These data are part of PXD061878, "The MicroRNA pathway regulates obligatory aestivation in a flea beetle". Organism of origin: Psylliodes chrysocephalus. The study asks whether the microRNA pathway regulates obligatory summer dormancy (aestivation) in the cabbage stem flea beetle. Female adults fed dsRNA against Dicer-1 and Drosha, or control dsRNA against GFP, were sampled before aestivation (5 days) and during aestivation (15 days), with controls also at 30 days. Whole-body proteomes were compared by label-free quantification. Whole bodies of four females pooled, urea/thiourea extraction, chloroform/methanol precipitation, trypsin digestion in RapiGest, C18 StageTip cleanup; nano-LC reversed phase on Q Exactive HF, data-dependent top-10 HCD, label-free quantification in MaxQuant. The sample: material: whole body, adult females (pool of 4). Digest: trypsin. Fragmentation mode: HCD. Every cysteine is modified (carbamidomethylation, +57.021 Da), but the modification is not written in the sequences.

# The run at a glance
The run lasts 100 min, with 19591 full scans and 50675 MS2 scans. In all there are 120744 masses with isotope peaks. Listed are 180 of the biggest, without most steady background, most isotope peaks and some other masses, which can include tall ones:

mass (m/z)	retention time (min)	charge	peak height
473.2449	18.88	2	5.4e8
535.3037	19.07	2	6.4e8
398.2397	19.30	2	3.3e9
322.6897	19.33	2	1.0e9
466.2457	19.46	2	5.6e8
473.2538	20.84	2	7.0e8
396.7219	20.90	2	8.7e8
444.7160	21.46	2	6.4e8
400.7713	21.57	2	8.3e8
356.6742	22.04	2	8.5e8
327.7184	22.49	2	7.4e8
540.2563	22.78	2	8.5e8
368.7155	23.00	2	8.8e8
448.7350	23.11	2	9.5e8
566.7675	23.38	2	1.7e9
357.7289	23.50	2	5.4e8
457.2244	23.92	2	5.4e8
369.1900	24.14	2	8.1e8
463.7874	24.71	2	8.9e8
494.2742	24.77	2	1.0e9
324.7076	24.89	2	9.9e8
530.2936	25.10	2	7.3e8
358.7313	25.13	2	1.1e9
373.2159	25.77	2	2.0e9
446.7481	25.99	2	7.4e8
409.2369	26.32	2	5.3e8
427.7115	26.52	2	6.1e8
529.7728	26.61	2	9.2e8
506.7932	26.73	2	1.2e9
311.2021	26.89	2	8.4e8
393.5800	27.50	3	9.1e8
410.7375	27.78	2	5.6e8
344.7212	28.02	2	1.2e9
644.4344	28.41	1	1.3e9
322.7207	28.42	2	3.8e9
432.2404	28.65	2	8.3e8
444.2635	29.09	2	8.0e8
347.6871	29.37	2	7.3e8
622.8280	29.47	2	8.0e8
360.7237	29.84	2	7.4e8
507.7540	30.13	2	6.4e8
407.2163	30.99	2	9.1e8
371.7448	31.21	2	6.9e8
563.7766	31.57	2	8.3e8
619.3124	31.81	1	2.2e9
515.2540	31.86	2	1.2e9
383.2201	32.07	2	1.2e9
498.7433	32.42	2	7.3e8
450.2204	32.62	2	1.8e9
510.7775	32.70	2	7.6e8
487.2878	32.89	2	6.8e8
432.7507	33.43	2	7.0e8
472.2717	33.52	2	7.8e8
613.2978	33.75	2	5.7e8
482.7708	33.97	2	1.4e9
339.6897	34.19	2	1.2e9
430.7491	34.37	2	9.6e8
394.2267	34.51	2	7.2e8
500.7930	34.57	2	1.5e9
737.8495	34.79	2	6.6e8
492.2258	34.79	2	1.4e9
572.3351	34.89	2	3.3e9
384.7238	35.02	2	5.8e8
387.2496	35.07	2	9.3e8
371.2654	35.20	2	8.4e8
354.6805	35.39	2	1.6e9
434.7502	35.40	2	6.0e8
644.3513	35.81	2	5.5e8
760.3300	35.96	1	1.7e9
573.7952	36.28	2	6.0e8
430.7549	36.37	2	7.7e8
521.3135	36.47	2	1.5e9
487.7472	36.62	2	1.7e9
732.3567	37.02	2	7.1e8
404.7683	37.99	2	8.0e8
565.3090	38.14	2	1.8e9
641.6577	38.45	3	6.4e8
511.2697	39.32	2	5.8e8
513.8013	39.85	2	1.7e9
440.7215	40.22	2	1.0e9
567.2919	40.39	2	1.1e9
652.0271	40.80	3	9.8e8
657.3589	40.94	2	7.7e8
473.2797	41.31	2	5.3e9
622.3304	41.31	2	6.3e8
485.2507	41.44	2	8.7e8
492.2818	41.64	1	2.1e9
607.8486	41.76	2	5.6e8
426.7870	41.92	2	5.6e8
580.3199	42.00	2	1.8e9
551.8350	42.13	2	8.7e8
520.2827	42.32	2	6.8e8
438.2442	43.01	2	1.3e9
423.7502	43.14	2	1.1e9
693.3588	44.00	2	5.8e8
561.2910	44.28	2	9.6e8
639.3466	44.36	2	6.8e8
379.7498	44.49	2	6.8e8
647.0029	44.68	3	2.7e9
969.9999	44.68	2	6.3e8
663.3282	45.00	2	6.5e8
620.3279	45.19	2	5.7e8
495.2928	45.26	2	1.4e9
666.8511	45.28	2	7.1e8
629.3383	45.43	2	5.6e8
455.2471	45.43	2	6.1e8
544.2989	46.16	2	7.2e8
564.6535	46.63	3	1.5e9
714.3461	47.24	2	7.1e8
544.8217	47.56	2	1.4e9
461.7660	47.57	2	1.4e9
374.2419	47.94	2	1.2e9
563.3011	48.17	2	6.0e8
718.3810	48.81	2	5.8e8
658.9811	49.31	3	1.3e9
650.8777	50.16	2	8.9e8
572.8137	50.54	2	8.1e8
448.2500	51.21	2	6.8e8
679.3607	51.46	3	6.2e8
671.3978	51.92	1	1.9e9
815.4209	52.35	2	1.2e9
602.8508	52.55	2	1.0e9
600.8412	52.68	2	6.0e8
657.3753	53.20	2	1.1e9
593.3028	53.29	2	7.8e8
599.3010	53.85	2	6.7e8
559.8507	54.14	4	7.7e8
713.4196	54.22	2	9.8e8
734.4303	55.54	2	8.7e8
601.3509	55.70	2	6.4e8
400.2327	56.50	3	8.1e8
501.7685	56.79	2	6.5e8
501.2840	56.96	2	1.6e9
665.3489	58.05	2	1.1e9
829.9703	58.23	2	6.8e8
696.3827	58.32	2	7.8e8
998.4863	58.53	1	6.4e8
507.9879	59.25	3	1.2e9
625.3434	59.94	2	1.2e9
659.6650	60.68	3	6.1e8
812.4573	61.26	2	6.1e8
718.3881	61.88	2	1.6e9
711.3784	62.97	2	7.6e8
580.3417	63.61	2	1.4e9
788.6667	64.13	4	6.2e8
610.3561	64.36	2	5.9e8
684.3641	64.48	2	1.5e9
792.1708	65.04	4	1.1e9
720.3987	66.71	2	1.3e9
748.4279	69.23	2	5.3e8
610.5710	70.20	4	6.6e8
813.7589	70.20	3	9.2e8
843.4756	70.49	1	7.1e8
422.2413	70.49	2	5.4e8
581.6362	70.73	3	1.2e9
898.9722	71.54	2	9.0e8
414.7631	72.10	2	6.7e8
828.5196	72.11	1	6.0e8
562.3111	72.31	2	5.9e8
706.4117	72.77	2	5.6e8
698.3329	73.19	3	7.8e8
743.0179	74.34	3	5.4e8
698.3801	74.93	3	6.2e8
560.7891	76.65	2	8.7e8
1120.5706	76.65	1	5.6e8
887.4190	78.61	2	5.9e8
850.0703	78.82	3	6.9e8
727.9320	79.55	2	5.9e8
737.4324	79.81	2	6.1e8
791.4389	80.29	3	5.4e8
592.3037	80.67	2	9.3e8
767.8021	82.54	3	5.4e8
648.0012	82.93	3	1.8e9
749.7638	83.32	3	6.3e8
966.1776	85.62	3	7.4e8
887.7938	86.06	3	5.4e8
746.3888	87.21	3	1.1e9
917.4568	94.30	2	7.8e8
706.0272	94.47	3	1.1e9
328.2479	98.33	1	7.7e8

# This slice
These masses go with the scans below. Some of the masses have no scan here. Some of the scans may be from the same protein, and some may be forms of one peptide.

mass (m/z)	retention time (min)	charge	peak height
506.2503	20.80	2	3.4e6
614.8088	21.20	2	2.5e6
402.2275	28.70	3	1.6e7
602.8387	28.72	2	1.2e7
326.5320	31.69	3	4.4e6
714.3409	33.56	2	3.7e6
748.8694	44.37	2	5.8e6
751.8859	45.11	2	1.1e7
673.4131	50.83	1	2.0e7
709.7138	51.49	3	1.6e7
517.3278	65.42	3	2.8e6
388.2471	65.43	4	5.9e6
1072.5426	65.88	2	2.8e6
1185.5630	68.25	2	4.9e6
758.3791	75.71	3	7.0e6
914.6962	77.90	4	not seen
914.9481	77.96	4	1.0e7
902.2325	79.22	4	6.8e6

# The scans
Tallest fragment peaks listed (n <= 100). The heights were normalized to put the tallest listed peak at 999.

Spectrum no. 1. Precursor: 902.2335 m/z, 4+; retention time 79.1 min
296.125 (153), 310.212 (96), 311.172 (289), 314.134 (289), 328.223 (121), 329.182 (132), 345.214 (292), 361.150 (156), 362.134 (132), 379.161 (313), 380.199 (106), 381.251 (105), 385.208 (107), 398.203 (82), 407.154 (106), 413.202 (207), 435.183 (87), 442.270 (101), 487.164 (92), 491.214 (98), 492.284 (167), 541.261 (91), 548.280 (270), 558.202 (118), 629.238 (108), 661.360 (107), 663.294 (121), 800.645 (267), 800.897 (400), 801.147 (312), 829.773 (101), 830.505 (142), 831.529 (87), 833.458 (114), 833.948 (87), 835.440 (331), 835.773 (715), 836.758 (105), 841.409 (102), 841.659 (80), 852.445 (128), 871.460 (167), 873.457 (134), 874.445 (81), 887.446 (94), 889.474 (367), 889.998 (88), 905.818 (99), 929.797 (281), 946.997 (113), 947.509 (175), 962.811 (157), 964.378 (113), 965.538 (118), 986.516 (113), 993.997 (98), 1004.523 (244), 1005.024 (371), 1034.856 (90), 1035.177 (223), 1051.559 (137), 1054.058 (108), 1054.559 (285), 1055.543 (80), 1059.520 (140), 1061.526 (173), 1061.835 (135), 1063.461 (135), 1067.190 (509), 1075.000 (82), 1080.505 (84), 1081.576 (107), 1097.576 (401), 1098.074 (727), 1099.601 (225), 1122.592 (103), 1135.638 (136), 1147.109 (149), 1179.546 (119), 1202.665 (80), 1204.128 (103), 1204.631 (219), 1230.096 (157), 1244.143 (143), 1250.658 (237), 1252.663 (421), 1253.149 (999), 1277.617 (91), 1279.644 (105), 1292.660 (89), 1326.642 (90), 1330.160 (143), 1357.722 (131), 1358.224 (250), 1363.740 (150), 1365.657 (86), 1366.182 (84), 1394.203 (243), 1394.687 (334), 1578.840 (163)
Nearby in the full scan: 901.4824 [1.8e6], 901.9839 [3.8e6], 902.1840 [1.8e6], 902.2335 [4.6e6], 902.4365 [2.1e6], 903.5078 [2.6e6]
First choice: LLTAFDLDPLPNVSVDDITNNTEKFPIKFPTK with an M+3 precursor, very likely
Protein: Uncharacterized protein (PSYICH_LOCUS10808, A0A9P0GJ84)
Explained peaks:
ion	m/z
b3-18	310.21
PNV internal	311.17
b3	328.22
ITN internal	329.18
y3	345.21
b4-18	381.25
PNVS internal	398.20
FDLD internal	491.21
y4	492.28
b6	661.36
y7	830.51
y22^3	835.44
y22^3 iso1	835.77
b8-18	871.46
b8	889.47
y16^2	947.00
b9	986.52
y17^2	1004.52
y17^2 iso1	1005.02
y18^2	1054.06
y18^2 iso1	1054.56
y19^2	1097.58
y19^2 iso1	1098.07
b10	1099.60
y20^2	1147.11
y21^2	1204.13
y21^2 iso1	1204.63
y22-17^2	1244.14
y22^2	1252.66
y24^2	1357.72
y24^2 iso1	1358.22
b15-17	1578.84

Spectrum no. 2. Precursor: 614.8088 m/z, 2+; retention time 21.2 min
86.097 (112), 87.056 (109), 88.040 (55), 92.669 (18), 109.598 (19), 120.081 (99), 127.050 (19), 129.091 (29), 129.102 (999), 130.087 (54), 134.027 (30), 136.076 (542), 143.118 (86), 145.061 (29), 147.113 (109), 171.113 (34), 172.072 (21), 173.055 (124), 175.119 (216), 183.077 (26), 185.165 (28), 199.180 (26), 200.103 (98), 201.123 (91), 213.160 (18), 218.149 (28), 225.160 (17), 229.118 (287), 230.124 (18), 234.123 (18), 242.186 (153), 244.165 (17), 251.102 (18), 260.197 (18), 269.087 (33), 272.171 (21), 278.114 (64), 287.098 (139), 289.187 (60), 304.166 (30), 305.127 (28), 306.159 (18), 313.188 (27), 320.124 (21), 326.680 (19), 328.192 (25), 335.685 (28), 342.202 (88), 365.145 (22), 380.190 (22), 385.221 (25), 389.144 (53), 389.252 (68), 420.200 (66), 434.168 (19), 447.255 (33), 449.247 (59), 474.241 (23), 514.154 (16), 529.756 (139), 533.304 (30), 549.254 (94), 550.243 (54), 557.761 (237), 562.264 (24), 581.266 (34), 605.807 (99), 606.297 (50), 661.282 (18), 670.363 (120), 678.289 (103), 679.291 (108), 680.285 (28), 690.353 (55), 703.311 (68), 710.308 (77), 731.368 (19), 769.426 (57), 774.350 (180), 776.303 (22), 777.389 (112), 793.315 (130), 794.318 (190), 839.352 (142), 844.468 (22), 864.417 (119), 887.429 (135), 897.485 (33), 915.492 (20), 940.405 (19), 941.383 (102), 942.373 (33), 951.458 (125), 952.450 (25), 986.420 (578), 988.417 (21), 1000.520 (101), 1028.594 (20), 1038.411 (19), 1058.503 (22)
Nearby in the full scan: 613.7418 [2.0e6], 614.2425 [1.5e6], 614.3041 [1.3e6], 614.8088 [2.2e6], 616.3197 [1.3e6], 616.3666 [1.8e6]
First choice: LKFEEYNER with an M+1 precursor, near certain
Protein: CRAL-TRIO domain-containing protein (PSYICH_LOCUS8586, A0A9P0D0X1)
Explained peaks:
ion	m/z
immonium L/I	86.10
immonium N	87.06
immonium F	120.08
immonium Y	136.08
y1	175.12
b2-17	225.16
b2	242.19
b3	389.25
y8^2	557.76
y4	581.27
y5	710.31
y6	839.35
y7	986.42

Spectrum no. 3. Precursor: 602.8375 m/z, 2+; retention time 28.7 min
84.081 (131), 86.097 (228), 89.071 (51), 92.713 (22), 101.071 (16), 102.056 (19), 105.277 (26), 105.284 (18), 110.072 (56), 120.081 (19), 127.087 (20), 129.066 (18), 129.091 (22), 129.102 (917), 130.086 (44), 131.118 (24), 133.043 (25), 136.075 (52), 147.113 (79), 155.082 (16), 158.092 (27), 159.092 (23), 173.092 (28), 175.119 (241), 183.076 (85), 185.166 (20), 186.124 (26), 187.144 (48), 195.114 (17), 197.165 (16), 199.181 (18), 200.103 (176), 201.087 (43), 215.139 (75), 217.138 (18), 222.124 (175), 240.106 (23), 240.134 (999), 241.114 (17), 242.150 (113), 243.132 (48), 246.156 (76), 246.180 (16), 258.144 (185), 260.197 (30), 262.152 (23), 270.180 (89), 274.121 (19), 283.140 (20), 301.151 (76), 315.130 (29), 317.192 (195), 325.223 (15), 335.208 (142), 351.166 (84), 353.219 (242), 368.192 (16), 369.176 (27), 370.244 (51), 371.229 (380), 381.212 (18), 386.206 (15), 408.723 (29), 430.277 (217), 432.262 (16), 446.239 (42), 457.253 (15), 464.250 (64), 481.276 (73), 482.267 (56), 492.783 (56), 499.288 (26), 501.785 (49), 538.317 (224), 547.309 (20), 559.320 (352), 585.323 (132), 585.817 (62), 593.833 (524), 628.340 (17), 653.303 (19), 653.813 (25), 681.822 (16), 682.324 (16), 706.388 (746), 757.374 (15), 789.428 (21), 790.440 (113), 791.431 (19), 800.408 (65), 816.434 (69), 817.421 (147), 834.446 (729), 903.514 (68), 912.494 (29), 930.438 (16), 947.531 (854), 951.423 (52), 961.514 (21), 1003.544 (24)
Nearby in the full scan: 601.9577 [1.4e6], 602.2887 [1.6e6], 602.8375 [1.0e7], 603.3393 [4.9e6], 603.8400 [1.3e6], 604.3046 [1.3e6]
First choice: EKLQFEIAAR, near certain
Protein: Moesin/ezrin/radixin homolog 1 (PSYICH_LOCUS7310, A0A9P0GAJ8)
Explained peaks:
ion	m/z
immonium K-17	84.08
immonium L/I	86.10
immonium Q	101.07
a1	102.06
immonium F	120.08
y1-17	158.09
y1	175.12
EI-28 internal	215.14
b2-18	240.13
LQ internal	242.15
EI internal	243.13
y2	246.16
b2	258.14
y3	317.19
b3-18	353.22
KLQ internal	370.24
b3	371.23
y7-18^2	408.72
y4	430.28
b4-18	481.28
b4	499.29
y9^2	538.32
y5	559.32
precursor-18^2	593.83
b5-18	628.34
y6	706.39
y7-18	816.43
y7-17	817.42
y7	834.45
y8	947.53

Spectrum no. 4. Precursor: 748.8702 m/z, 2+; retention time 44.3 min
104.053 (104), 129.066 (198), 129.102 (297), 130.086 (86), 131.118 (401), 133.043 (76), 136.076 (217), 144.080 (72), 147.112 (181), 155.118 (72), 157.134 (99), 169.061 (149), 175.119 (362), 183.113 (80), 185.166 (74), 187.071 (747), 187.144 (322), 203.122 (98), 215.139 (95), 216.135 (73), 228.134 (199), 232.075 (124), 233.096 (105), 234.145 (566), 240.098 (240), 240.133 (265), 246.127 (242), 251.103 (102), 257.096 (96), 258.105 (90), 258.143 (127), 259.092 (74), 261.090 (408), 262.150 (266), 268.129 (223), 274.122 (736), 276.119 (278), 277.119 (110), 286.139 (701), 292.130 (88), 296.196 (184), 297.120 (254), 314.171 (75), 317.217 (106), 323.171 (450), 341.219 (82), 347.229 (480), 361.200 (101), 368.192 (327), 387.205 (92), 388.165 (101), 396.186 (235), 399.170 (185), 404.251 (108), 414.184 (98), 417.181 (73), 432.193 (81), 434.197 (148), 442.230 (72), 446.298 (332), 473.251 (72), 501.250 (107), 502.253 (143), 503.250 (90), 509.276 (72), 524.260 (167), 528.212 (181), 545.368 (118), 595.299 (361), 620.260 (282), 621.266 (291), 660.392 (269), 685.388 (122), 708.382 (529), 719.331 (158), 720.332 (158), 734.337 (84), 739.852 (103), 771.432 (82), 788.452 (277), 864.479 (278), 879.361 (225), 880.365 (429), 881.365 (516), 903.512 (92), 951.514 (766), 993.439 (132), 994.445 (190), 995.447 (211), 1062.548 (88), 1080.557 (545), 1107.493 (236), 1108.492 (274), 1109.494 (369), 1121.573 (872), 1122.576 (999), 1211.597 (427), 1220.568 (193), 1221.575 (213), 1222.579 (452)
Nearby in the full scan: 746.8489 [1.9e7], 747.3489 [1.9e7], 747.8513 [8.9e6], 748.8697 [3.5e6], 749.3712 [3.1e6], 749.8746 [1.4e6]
First choice: EGVMEYQDVVISK, near certain
Protein: Uncharacterized protein (PSYICH_LOCUS10808, A0A9P0GJ84)
Explained peaks:
ion	m/z
immonium M	104.05
y1-18	129.10
y1-17	130.09
immonium Y	136.08
y1	147.11
b2-18	169.06
b2	187.07
y2-18	216.14
y2	234.15
a3	258.14
b3-18	268.13
b3	286.14
DVV internal	314.17
y3	347.23
b4-18	399.17
b4	417.18
QDVV internal	442.23
y4	446.30
b5-18	528.21
y5	545.37
y6	660.39
y7	788.45
y8	951.51
y9-18	1062.55
y9	1080.56
y10	1211.60

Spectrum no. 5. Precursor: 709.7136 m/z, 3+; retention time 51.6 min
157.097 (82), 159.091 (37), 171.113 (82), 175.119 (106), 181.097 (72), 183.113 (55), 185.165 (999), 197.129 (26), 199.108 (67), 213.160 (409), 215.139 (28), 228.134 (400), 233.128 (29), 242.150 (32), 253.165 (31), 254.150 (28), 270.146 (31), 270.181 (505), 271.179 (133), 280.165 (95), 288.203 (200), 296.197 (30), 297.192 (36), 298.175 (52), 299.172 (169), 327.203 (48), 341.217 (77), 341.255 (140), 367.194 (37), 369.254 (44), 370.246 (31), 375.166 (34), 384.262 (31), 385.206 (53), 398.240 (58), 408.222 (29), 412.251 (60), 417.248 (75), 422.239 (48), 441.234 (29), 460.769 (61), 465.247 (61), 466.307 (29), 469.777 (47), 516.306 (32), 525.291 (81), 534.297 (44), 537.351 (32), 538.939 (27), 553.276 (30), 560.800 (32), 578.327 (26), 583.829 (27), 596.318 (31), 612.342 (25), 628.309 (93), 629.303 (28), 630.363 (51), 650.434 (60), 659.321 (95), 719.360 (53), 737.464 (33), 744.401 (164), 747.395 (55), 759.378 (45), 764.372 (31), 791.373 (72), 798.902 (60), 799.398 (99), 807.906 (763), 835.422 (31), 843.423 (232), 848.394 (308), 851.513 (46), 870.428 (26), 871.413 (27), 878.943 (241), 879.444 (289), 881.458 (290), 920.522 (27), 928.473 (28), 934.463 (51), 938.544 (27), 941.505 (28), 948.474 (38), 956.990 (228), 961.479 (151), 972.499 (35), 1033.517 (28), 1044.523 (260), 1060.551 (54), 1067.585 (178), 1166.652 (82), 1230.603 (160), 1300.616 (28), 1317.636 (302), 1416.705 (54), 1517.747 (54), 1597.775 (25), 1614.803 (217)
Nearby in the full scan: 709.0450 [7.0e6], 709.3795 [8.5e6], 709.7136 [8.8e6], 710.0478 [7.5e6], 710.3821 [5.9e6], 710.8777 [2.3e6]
First choice: LRPVALSNSEVLGYYGNFK, near certain
Protein: CRAL-TRIO domain-containing protein (PSYICH_LOCUS8586, A0A9P0D0X1)
Explained peaks:
ion	m/z
b3-18^2	175.12
y4^2	233.13
b2-17	253.17
y3	408.22
b8-18^2	417.25
b9-18^2	460.77
y4	465.25
b4	466.31
b9^2	469.78
b10-18^2	525.29
b10^2	534.30
b5	537.35
b11^2	583.83
y5	628.31
b6	650.43
b7	737.46
y6	791.37
y7	848.39
b8	851.51
b9-18	920.52
b9	938.54
y8	961.48
y9	1060.55
b10	1067.59
b11	1166.65

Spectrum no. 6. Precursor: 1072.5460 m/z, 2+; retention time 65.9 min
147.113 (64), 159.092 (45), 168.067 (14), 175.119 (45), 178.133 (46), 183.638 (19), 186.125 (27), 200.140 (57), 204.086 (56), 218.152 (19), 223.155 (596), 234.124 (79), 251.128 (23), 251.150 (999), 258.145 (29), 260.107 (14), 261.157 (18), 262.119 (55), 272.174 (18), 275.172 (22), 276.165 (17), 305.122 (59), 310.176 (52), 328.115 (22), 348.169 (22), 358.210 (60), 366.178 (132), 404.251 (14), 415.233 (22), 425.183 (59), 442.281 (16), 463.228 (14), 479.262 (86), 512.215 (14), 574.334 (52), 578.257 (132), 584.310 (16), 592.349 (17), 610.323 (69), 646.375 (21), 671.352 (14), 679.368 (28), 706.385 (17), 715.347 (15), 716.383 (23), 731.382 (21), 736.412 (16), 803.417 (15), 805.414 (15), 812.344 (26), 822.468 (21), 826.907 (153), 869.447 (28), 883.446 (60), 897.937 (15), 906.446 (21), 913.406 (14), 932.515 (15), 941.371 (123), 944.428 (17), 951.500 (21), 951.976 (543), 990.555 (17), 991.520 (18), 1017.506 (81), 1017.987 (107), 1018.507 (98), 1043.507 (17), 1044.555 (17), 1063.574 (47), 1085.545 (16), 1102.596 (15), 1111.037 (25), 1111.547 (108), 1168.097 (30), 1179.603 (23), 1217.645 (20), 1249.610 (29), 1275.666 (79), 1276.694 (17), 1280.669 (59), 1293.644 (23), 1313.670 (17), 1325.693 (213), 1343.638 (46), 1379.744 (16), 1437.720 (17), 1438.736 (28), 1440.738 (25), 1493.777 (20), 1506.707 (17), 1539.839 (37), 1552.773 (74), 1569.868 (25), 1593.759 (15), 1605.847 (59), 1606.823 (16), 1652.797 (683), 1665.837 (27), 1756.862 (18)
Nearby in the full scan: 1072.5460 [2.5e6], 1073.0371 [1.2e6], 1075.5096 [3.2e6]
First choice: EVHLINYPNSIDTLMSVAK, likely
Protein: CRAL-TRIO domain-containing protein (PSYICH_LOCUS8586, A0A9P0D0X1), if the peptide is right
Explained peaks:
ion	m/z
y1	147.11
y2-18	200.14
y2	218.15
b3-18	348.17
b3	366.18
y4	404.25
b4	479.26
b5-18	574.33
b5	592.35
b6	706.39
b14^2	805.41
b7	869.45
y12	1275.67
b11	1280.67
y13	1438.74
y14	1552.77
y15	1665.84

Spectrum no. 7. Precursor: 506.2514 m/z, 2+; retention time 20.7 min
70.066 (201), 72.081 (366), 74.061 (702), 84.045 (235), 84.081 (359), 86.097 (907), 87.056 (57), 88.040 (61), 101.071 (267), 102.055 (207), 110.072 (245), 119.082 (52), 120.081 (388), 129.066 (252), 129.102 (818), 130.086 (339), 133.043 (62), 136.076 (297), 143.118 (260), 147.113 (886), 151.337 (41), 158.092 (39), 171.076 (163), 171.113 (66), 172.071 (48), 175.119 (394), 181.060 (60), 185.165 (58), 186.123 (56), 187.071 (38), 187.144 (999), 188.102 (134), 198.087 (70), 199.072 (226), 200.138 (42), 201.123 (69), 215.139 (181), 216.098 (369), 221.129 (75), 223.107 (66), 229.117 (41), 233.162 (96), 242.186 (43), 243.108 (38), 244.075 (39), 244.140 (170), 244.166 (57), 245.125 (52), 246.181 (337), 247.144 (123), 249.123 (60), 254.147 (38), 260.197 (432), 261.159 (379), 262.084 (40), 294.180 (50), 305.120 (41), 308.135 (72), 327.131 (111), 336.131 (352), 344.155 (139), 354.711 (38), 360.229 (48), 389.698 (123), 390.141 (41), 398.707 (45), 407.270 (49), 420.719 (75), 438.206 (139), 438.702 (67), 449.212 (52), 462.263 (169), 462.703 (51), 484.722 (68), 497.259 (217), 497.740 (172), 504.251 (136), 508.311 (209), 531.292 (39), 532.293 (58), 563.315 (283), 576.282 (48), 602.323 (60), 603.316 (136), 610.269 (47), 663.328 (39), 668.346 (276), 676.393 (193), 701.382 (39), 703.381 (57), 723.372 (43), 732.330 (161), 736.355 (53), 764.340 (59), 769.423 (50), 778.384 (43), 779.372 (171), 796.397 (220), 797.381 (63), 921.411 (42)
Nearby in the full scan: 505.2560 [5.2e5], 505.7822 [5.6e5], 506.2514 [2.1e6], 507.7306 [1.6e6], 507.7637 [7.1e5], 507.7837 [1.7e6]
First choice: TNQCTFLK, toss-up; TNQCTFIK, toss-up
Protein: Uncharacterized protein (PSYICH_LOCUS10808, A0A9P0GJ84)
Explained peaks under the best match:
ion	m/z
a1	74.06
immonium Q-17	84.05
immonium K-17	84.08
immonium L/I	86.10
immonium N	87.06
immonium Q	101.07
immonium F	120.08
y1-18	129.10
y1-17	130.09
immonium C(cam)	133.04
y1	147.11
a2	188.10
b2-18	198.09
b2-17	199.07
b2	216.10
y2-18	242.19
y2	260.20
b3-17	327.13
b3	344.16
y6-18^2	389.70
QCT internal	390.14
y6^2	398.71
y3	407.27
precursor-17^2	497.74
y4	508.31
y5	668.35
y6-18	778.38
y6-17	779.37
y6	796.40

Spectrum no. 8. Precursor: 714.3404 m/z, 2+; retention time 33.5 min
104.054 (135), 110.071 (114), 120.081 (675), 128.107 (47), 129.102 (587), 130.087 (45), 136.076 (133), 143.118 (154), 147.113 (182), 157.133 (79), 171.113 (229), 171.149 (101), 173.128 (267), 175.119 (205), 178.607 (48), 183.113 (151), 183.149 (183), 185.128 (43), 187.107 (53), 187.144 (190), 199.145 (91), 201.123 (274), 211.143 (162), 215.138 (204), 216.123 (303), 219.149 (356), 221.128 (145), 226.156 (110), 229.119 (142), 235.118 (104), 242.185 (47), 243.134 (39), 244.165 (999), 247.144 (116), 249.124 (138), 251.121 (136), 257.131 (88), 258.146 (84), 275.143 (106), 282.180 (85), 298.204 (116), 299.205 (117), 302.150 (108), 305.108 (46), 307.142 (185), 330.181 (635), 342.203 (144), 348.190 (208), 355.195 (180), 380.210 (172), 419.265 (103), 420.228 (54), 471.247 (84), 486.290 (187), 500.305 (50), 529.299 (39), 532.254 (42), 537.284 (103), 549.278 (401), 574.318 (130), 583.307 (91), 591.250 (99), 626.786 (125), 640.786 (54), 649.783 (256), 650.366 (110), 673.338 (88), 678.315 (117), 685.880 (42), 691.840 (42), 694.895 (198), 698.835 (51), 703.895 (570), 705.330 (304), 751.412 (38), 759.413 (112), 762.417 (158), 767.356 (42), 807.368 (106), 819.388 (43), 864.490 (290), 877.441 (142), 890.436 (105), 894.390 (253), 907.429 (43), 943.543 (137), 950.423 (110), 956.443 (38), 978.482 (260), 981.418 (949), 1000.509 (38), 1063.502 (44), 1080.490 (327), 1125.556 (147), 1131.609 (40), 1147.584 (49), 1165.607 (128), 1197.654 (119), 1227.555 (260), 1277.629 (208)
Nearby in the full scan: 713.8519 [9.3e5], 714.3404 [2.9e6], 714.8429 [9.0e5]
First choice: VTFVSSEEELCK, near certain
Protein: CRAL-TRIO domain-containing protein (PSYICH_LOCUS10647, A0A9P0GHK5)
Explained peaks:
ion	m/z
immonium F	120.08
y1-18	129.10
y1-17	130.09
y1	147.11
a2	173.13
b2-18	183.11
b2	201.12
y2	307.14
b3-18	330.18
b3	348.19
y3	420.23
y4	549.28
y5	678.32
precursor-18^2	705.33
y7	894.39
y8	981.42
y9	1080.49
y10	1227.56

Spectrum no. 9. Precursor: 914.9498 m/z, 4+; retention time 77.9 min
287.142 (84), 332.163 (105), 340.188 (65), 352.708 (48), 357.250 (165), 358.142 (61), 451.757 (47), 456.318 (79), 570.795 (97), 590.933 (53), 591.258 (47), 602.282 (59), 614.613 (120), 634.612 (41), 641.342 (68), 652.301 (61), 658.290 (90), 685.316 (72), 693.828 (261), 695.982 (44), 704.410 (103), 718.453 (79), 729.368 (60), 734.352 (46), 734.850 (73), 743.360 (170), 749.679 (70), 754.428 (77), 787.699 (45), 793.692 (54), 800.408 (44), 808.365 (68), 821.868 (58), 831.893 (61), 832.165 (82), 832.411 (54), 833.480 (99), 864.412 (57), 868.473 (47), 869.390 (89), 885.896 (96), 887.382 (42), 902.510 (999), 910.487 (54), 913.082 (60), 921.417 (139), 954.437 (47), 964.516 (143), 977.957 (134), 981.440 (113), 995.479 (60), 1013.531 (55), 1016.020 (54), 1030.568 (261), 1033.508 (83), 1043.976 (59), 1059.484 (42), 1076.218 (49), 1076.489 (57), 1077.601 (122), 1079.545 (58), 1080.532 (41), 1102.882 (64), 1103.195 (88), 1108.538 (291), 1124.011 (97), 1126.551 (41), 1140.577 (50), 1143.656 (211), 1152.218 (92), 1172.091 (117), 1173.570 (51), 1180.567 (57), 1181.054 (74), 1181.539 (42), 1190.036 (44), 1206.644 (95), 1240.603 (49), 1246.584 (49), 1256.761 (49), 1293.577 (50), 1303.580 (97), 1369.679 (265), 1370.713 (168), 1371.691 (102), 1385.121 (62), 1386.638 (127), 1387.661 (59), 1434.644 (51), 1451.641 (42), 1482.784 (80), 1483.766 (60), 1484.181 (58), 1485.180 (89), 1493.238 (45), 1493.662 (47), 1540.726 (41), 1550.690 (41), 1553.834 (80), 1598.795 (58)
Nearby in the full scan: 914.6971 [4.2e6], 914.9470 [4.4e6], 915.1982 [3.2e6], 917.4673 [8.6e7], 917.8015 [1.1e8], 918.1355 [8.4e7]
First choice: TVMPEIFDQNHPSQPDHQAIYELMDYVVLPK with an M+2 precursor, very likely
Protein: CRAL-TRIO domain-containing protein (PSYICH_LOCUS8586, A0A9P0D0X1)
Explained peaks:
ion	m/z
b3	332.16
PEI internal	340.19
y3	357.25
MPE internal	358.14
y4	456.32
PEIFD internal	602.28
y6	718.45
b7-18	800.41
y7	833.48
y29^4	864.41
y8	964.52
y25^3	995.48
y17^2	1016.02
y9	1077.60
y28^3	1108.54
y29^3	1152.22
y20^2	1172.09
y10	1206.64
y21^2	1240.60
y12	1482.78
y26-17^2	1540.73
b26^2	1550.69
y13	1553.83

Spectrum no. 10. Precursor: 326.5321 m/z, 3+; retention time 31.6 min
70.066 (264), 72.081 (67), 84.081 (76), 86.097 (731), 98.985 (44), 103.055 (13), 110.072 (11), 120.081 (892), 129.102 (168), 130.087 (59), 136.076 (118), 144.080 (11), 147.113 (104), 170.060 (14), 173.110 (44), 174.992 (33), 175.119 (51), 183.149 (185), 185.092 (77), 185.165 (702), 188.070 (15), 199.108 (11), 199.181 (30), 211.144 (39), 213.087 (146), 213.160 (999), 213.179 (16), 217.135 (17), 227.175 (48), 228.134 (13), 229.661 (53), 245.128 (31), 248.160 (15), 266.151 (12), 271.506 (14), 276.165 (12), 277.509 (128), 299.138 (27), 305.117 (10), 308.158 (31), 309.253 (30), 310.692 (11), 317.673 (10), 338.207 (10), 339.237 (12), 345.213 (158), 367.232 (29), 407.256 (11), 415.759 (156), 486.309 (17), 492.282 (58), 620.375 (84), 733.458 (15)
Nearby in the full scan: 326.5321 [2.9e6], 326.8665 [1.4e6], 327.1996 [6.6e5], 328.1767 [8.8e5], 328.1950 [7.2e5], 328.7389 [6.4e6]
First choice: FPIKFPTK, near certain
Protein: Uncharacterized protein (PSYICH_LOCUS10808, A0A9P0GJ84)
Explained peaks:
ion	m/z
immonium P	70.07
immonium K-17	84.08
immonium L/I	86.10
immonium F	120.08
y1-18	129.10
y1-17	130.09
y1	147.11
y3^2	173.11
PI-28 internal	183.15
PT internal	199.11
PI internal	211.14
a2	217.14
b2	245.13
y2	248.16
y7^3	277.51
y5^2	310.69
PIK internal	339.24
y3	345.21
y6^2	367.23
y7^2	415.76
b4	486.31
y4	492.28
y5	620.38
y6	733.46

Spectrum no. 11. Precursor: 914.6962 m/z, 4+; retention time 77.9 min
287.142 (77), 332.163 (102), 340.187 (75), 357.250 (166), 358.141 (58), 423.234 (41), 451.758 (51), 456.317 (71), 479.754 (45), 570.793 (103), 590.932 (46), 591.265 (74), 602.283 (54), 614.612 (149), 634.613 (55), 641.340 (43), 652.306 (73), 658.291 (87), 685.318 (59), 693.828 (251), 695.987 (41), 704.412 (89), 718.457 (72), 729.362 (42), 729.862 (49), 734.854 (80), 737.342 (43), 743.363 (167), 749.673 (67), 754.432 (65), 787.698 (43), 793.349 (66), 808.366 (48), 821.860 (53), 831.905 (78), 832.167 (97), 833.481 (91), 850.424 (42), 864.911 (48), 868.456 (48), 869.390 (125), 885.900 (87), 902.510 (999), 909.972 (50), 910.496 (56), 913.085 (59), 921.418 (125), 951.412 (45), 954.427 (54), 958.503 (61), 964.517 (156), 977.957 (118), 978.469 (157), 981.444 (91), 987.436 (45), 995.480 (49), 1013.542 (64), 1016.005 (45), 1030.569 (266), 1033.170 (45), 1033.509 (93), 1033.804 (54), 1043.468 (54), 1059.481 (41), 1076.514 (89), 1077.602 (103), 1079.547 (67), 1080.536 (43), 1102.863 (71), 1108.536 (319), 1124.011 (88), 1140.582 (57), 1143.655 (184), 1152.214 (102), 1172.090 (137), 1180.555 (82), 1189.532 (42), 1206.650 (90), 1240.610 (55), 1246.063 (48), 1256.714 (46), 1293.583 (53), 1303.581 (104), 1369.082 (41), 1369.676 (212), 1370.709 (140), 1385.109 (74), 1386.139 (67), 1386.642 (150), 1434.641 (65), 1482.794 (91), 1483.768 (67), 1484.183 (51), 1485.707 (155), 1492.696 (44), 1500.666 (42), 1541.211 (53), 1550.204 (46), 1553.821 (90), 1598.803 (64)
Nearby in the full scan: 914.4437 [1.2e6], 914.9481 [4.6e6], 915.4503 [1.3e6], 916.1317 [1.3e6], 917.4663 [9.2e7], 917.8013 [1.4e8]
First choice: TVMPEIFDQNHPSQPDHQAIYELMDYVVLPK with an M+1 precursor, near certain
Protein: CRAL-TRIO domain-containing protein (PSYICH_LOCUS8586, A0A9P0D0X1)
Explained peaks:
ion	m/z
b3	332.16
PEI internal	340.19
y3	357.25
MPE internal	358.14
y4	456.32
PEIFD internal	602.28
y6	718.46
y7	833.48
y15^2	909.97
y8	964.52
b17^2	987.44
y25^3	995.48
y17^2	1016.01
y26^3	1033.17
y26^3 iso1	1033.51
b9-18	1043.47
y9	1077.60
y28^3	1108.54
y29^3	1152.21
y20^2	1172.09
y10	1206.65
y21^2	1240.61
y12	1482.79
y25-17^2	1484.18
y25^2	1492.70
y13	1553.82

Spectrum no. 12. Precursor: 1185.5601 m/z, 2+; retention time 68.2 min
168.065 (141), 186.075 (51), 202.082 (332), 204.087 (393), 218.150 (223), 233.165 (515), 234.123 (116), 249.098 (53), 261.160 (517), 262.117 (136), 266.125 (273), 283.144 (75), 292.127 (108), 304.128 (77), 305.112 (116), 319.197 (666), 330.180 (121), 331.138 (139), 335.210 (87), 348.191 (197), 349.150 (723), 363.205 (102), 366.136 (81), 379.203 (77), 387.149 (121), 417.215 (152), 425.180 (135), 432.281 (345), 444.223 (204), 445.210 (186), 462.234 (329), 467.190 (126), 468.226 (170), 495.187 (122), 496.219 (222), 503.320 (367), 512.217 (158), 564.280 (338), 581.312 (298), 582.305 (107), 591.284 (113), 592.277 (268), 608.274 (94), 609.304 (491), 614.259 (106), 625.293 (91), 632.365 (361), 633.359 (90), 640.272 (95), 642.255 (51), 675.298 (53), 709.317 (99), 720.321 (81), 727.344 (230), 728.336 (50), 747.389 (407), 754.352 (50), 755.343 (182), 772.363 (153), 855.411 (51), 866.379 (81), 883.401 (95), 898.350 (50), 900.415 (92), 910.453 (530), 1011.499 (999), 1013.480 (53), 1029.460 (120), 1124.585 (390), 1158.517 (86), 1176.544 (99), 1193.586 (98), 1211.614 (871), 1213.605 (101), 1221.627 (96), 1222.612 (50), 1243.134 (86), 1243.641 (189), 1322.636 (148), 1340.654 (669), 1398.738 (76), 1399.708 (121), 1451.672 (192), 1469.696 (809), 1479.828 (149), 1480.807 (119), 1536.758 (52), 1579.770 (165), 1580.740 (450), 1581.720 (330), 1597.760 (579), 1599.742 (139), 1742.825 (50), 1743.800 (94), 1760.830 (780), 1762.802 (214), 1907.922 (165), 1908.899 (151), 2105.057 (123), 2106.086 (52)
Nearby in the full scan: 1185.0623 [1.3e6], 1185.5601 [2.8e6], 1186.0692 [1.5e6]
First choice: LFSNFYQEESLTYDEALTAK with an M+1 precursor, near certain
Protein: Uncharacterized protein (PSYICH_LOCUS10808, A0A9P0GJ84)
Explained peaks:
ion	m/z
SN internal	202.08
y2	218.15
a2	233.17
NF-28 internal	234.12
b2	261.16
NF internal	262.12
YQ internal	292.13
y3	319.20
b3-18	330.18
FSN-18 internal	331.14
b3	348.19
FSN internal	349.15
QEE internal	387.15
NFY internal	425.18
y4	432.28
b4-18	444.22
b4-17	445.21
b4	462.23
FSNF internal	496.22
y5	503.32
SNFY internal	512.22
a5	581.31
b5-18	591.28
b5-17	592.28
b5	609.30
y6	632.37
y7	747.39
b6-18	754.35
b6-17	755.34
b6	772.36
b7-17	883.40
b7	900.42
y8	910.45
y9	1011.50
b8	1029.46
y10	1124.59
b9	1158.52
precursor-17^2	1176.54
y11	1211.61
y12-18	1322.64
y12	1340.65
y13-18	1451.67
y13	1469.70
y14-17	1580.74
y14	1597.76
y15-18	1742.83
y15-17	1743.80
y15	1760.83

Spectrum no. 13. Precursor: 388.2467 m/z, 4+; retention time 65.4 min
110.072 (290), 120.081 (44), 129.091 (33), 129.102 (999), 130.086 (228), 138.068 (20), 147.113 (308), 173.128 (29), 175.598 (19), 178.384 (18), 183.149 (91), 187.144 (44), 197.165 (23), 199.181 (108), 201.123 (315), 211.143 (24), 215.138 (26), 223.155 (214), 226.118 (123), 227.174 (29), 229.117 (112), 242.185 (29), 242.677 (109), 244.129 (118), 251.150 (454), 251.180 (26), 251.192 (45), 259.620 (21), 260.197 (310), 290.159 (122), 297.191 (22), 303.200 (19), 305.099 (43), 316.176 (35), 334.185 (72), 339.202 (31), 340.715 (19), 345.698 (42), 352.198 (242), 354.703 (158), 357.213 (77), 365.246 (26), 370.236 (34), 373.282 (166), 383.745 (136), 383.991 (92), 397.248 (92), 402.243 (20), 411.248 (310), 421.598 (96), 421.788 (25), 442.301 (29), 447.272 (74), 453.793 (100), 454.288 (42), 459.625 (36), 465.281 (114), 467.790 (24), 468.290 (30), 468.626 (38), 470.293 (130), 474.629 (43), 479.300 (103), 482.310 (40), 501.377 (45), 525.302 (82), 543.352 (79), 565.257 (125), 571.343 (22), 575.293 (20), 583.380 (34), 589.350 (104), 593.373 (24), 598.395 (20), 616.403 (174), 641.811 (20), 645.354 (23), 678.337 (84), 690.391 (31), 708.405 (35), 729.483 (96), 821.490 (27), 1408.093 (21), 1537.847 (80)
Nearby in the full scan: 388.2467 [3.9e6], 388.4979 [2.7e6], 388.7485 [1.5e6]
First choice: HLTLKDLIDKILK, near certain
Protein: Uncharacterized protein (PSYICH_LOCUS10808, A0A9P0GJ84)
Explained peaks:
ion	m/z
immonium H	110.07
y1-18	129.10
y1-17	130.09
y1	147.11
y3^2	187.14
LI-28 internal	199.18
DL-28 internal	201.12
LT internal	215.14
a2	223.16
LI internal	227.17
DL internal	229.12
y2-18	242.19
y4-17^2	242.68
KD internal	244.13
b2	251.15
y4^2	251.19
y2	260.20
b5^2	297.19
b3-18	334.19
b6-18^2	345.70
b3	352.20
b6^2	354.70
LKD internal	357.21
y6^2	365.25
y3	373.28
precursor-18^4	383.75
precursor-17^4	383.99
b7-18^2	402.24
b7^2	411.25
y7^2	421.79
b4-18	447.27
b4	465.28
b8^2	467.79
b12^3	468.63
y8-18^2	470.29
y8^2	479.30
y4	501.38
b9^2	525.30
y9^2	543.35
b10^2	589.35
b5	593.37
y5-18	598.40
y5	616.40
b6-18	690.39
b6	708.41
y6	729.48
b7	821.49

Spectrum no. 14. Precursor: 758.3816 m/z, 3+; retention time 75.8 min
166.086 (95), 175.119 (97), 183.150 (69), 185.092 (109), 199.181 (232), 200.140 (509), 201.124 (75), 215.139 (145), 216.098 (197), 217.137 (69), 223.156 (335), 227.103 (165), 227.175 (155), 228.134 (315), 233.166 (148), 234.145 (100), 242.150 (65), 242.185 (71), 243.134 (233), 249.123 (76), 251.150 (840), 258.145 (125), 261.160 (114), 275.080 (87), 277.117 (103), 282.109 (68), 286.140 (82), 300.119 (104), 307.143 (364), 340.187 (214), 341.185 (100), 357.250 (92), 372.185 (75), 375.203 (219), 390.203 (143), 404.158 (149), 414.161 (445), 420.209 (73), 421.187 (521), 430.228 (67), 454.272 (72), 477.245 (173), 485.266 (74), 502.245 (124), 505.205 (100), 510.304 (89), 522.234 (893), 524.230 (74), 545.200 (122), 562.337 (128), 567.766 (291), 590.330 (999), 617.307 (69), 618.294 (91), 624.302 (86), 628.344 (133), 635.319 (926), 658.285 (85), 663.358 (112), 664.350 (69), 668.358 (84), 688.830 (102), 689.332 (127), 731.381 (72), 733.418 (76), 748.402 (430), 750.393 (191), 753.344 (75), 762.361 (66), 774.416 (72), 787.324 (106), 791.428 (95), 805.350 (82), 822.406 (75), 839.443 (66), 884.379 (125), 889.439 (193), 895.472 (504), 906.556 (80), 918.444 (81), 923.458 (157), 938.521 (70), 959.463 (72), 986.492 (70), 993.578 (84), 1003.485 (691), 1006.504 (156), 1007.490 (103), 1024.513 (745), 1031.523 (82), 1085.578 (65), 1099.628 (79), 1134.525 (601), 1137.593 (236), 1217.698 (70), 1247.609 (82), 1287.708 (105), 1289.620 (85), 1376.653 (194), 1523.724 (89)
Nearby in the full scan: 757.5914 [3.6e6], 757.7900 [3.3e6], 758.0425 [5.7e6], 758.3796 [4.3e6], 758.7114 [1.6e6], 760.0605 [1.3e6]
First choice: HLPEIPSDNMIEFILTNCK with an M+2 precursor, near certain
Protein: CRAL-TRIO domain-containing protein (PSYICH_LOCUS8586, A0A9P0D0X1)
Explained peaks:
ion	m/z
PS internal	185.09
IL-28 internal	199.18
LT internal	215.14
TN internal	216.10
a2	223.16
PE internal	227.10
IL internal	227.18
FI-28 internal	233.17
EI internal	243.13
EF-28 internal	249.12
b2	251.15
FI internal	261.16
NC internal	275.08
EF internal	277.12
PSD-18 internal	282.11
PSD internal	300.12
y2	307.14
LPE internal	340.19
IEF internal	390.20
y3-17	404.16
PSDN internal	414.16
y3	421.19
b4	477.25
b9^2	502.25
y4-17	505.21
y4	522.23
PSDNM internal	545.20
a5	562.34
b10^2	567.77
b5	590.33
y5-18	617.31
y5-17	618.29
b11^2	624.30
y5	635.32
PSDNMI internal	658.29
b12^2	688.83
b12^2 iso1	689.33
y6-17	731.38
y6	748.40
b13^2	762.36
b7	774.42
b8	889.44
y7	895.47
b9	1003.49
y8-18	1006.50
y8-17	1007.49
y8	1024.51
b10	1134.53
y9	1137.59
b11	1247.61
b12	1376.65
b13	1523.72

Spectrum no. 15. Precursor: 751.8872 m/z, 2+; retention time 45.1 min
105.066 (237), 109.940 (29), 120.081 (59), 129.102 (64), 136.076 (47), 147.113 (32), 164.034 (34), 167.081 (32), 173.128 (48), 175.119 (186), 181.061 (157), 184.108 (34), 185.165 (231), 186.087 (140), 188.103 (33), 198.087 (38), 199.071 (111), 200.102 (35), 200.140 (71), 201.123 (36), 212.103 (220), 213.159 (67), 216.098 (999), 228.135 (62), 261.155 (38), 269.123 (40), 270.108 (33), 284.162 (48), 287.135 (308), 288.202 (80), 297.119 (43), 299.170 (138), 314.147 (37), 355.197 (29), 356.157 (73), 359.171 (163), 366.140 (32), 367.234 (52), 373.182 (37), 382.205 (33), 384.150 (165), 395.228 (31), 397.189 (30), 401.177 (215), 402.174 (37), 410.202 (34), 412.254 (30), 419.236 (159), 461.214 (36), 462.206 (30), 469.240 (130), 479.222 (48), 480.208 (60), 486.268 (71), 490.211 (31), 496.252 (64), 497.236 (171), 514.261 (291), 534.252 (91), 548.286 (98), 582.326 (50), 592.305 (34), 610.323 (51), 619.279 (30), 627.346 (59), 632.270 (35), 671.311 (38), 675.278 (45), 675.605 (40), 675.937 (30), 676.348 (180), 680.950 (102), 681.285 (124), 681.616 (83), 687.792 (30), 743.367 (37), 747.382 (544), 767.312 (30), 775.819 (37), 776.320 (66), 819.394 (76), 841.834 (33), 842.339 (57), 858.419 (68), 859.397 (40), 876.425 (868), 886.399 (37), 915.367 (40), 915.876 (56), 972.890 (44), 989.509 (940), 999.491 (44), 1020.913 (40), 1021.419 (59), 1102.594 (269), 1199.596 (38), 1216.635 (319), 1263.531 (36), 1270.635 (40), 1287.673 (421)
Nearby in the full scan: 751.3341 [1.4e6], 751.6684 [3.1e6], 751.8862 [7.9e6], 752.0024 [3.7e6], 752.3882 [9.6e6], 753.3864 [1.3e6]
First choice: SQANLLEAQEMIR, near certain
Protein: Moesin/ezrin/radixin homolog 1 (PSYICH_LOCUS7310, A0A9P0GAJ8)
Explained peaks:
ion	m/z
y1	175.12
AN internal	186.09
a2	188.10
b2-18	198.09
b2-17	199.07
QA internal	200.10
NL-28 internal	200.14
b2	216.10
NL internal	228.14
b3-18	269.12
b3-17	270.11
b3	287.14
y2	288.20
ANL internal	299.17
QAN internal	314.15
a4	373.18
b4-17	384.15
b4	401.18
ANLL internal	412.25
a5	486.27
b5-18	496.25
b5-17	497.24
b5	514.26
y4	548.29
b6-17	610.32
b6	627.35
y5	676.35
precursor-17^2	743.37
y6	747.38
y7-18	858.42
y7-17	859.40
y7	876.43
y8	989.51
y9	1102.59
y10	1216.64
y11	1287.67

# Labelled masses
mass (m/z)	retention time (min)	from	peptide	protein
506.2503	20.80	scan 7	TNQCTFLK (I or L uncertain)	Uncharacterized protein (A0A9P0GJ84)
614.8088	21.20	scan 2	LKFEEYNER with an M+1 precursor	CRAL-TRIO domain-containing protein (A0A9P0D0X1)
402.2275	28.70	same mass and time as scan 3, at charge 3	EKLQFEIAAR	Moesin/ezrin/radixin homolog 1 (A0A9P0GAJ8)
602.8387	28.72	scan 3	EKLQFEIAAR	Moesin/ezrin/radixin homolog 1 (A0A9P0GAJ8)
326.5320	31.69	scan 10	FPIKFPTK	Uncharacterized protein (A0A9P0GJ84)
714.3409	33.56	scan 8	VTFVSSEEELCK	CRAL-TRIO domain-containing protein (A0A9P0GHK5)
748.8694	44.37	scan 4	EGVMEYQDVVISK	Uncharacterized protein (A0A9P0GJ84)
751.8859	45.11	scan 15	SQANLLEAQEMIR	Moesin/ezrin/radixin homolog 1 (A0A9P0GAJ8)
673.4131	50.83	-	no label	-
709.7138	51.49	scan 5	LRPVALSNSEVLGYYGNFK	CRAL-TRIO domain-containing protein (A0A9P0D0X1)
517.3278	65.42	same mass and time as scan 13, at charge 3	HLTLKDLIDKILK	Uncharacterized protein (A0A9P0GJ84)
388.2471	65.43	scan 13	HLTLKDLIDKILK	Uncharacterized protein (A0A9P0GJ84)
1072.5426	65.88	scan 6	EVHLINYPNSIDTLMSVAK (uncertain)	CRAL-TRIO domain-containing protein (A0A9P0D0X1), if the peptide is right
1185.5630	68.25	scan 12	LFSNFYQEESLTYDEALTAK with an M+1 precursor	Uncharacterized protein (A0A9P0GJ84)
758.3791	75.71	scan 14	HLPEIPSDNMIEFILTNCK with an M+2 precursor	CRAL-TRIO domain-containing protein (A0A9P0D0X1)
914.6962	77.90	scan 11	TVMPEIFDQNHPSQPDHQAIYELMDYVVLPK with an M+1 precursor	CRAL-TRIO domain-containing protein (A0A9P0D0X1)
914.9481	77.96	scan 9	TVMPEIFDQNHPSQPDHQAIYELMDYVVLPK with an M+2 precursor	CRAL-TRIO domain-containing protein (A0A9P0D0X1)
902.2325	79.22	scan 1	LLTAFDLDPLPNVSVDDITNNTEKFPIKFPTK with an M+3 precursor	Uncharacterized protein (A0A9P0GJ84)

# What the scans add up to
- Scans 1, 4, 7, 10, 12 and 13: 6 peptides of Uncharacterized protein (PSYICH_LOCUS10808, A0A9P0GJ84). These scans cover residues 19-58, 106-118, 215-227 and 247-266 of its 892 residues.
- Scans 2, 5, 9, 11 and 14: 4 peptides of CRAL-TRIO domain-containing protein (PSYICH_LOCUS8586, A0A9P0D0X1). These scans cover residues 41-59, 77-107, 259-267 and 280-298 of its 303 residues. Scan 6 may belong here too.
- Scans 3 and 15: 2 peptides of Moesin/ezrin/radixin homolog 1 (PSYICH_LOCUS7310, A0A9P0GAJ8). These scans cover residues 323-332 and 356-368 of its 569 residues.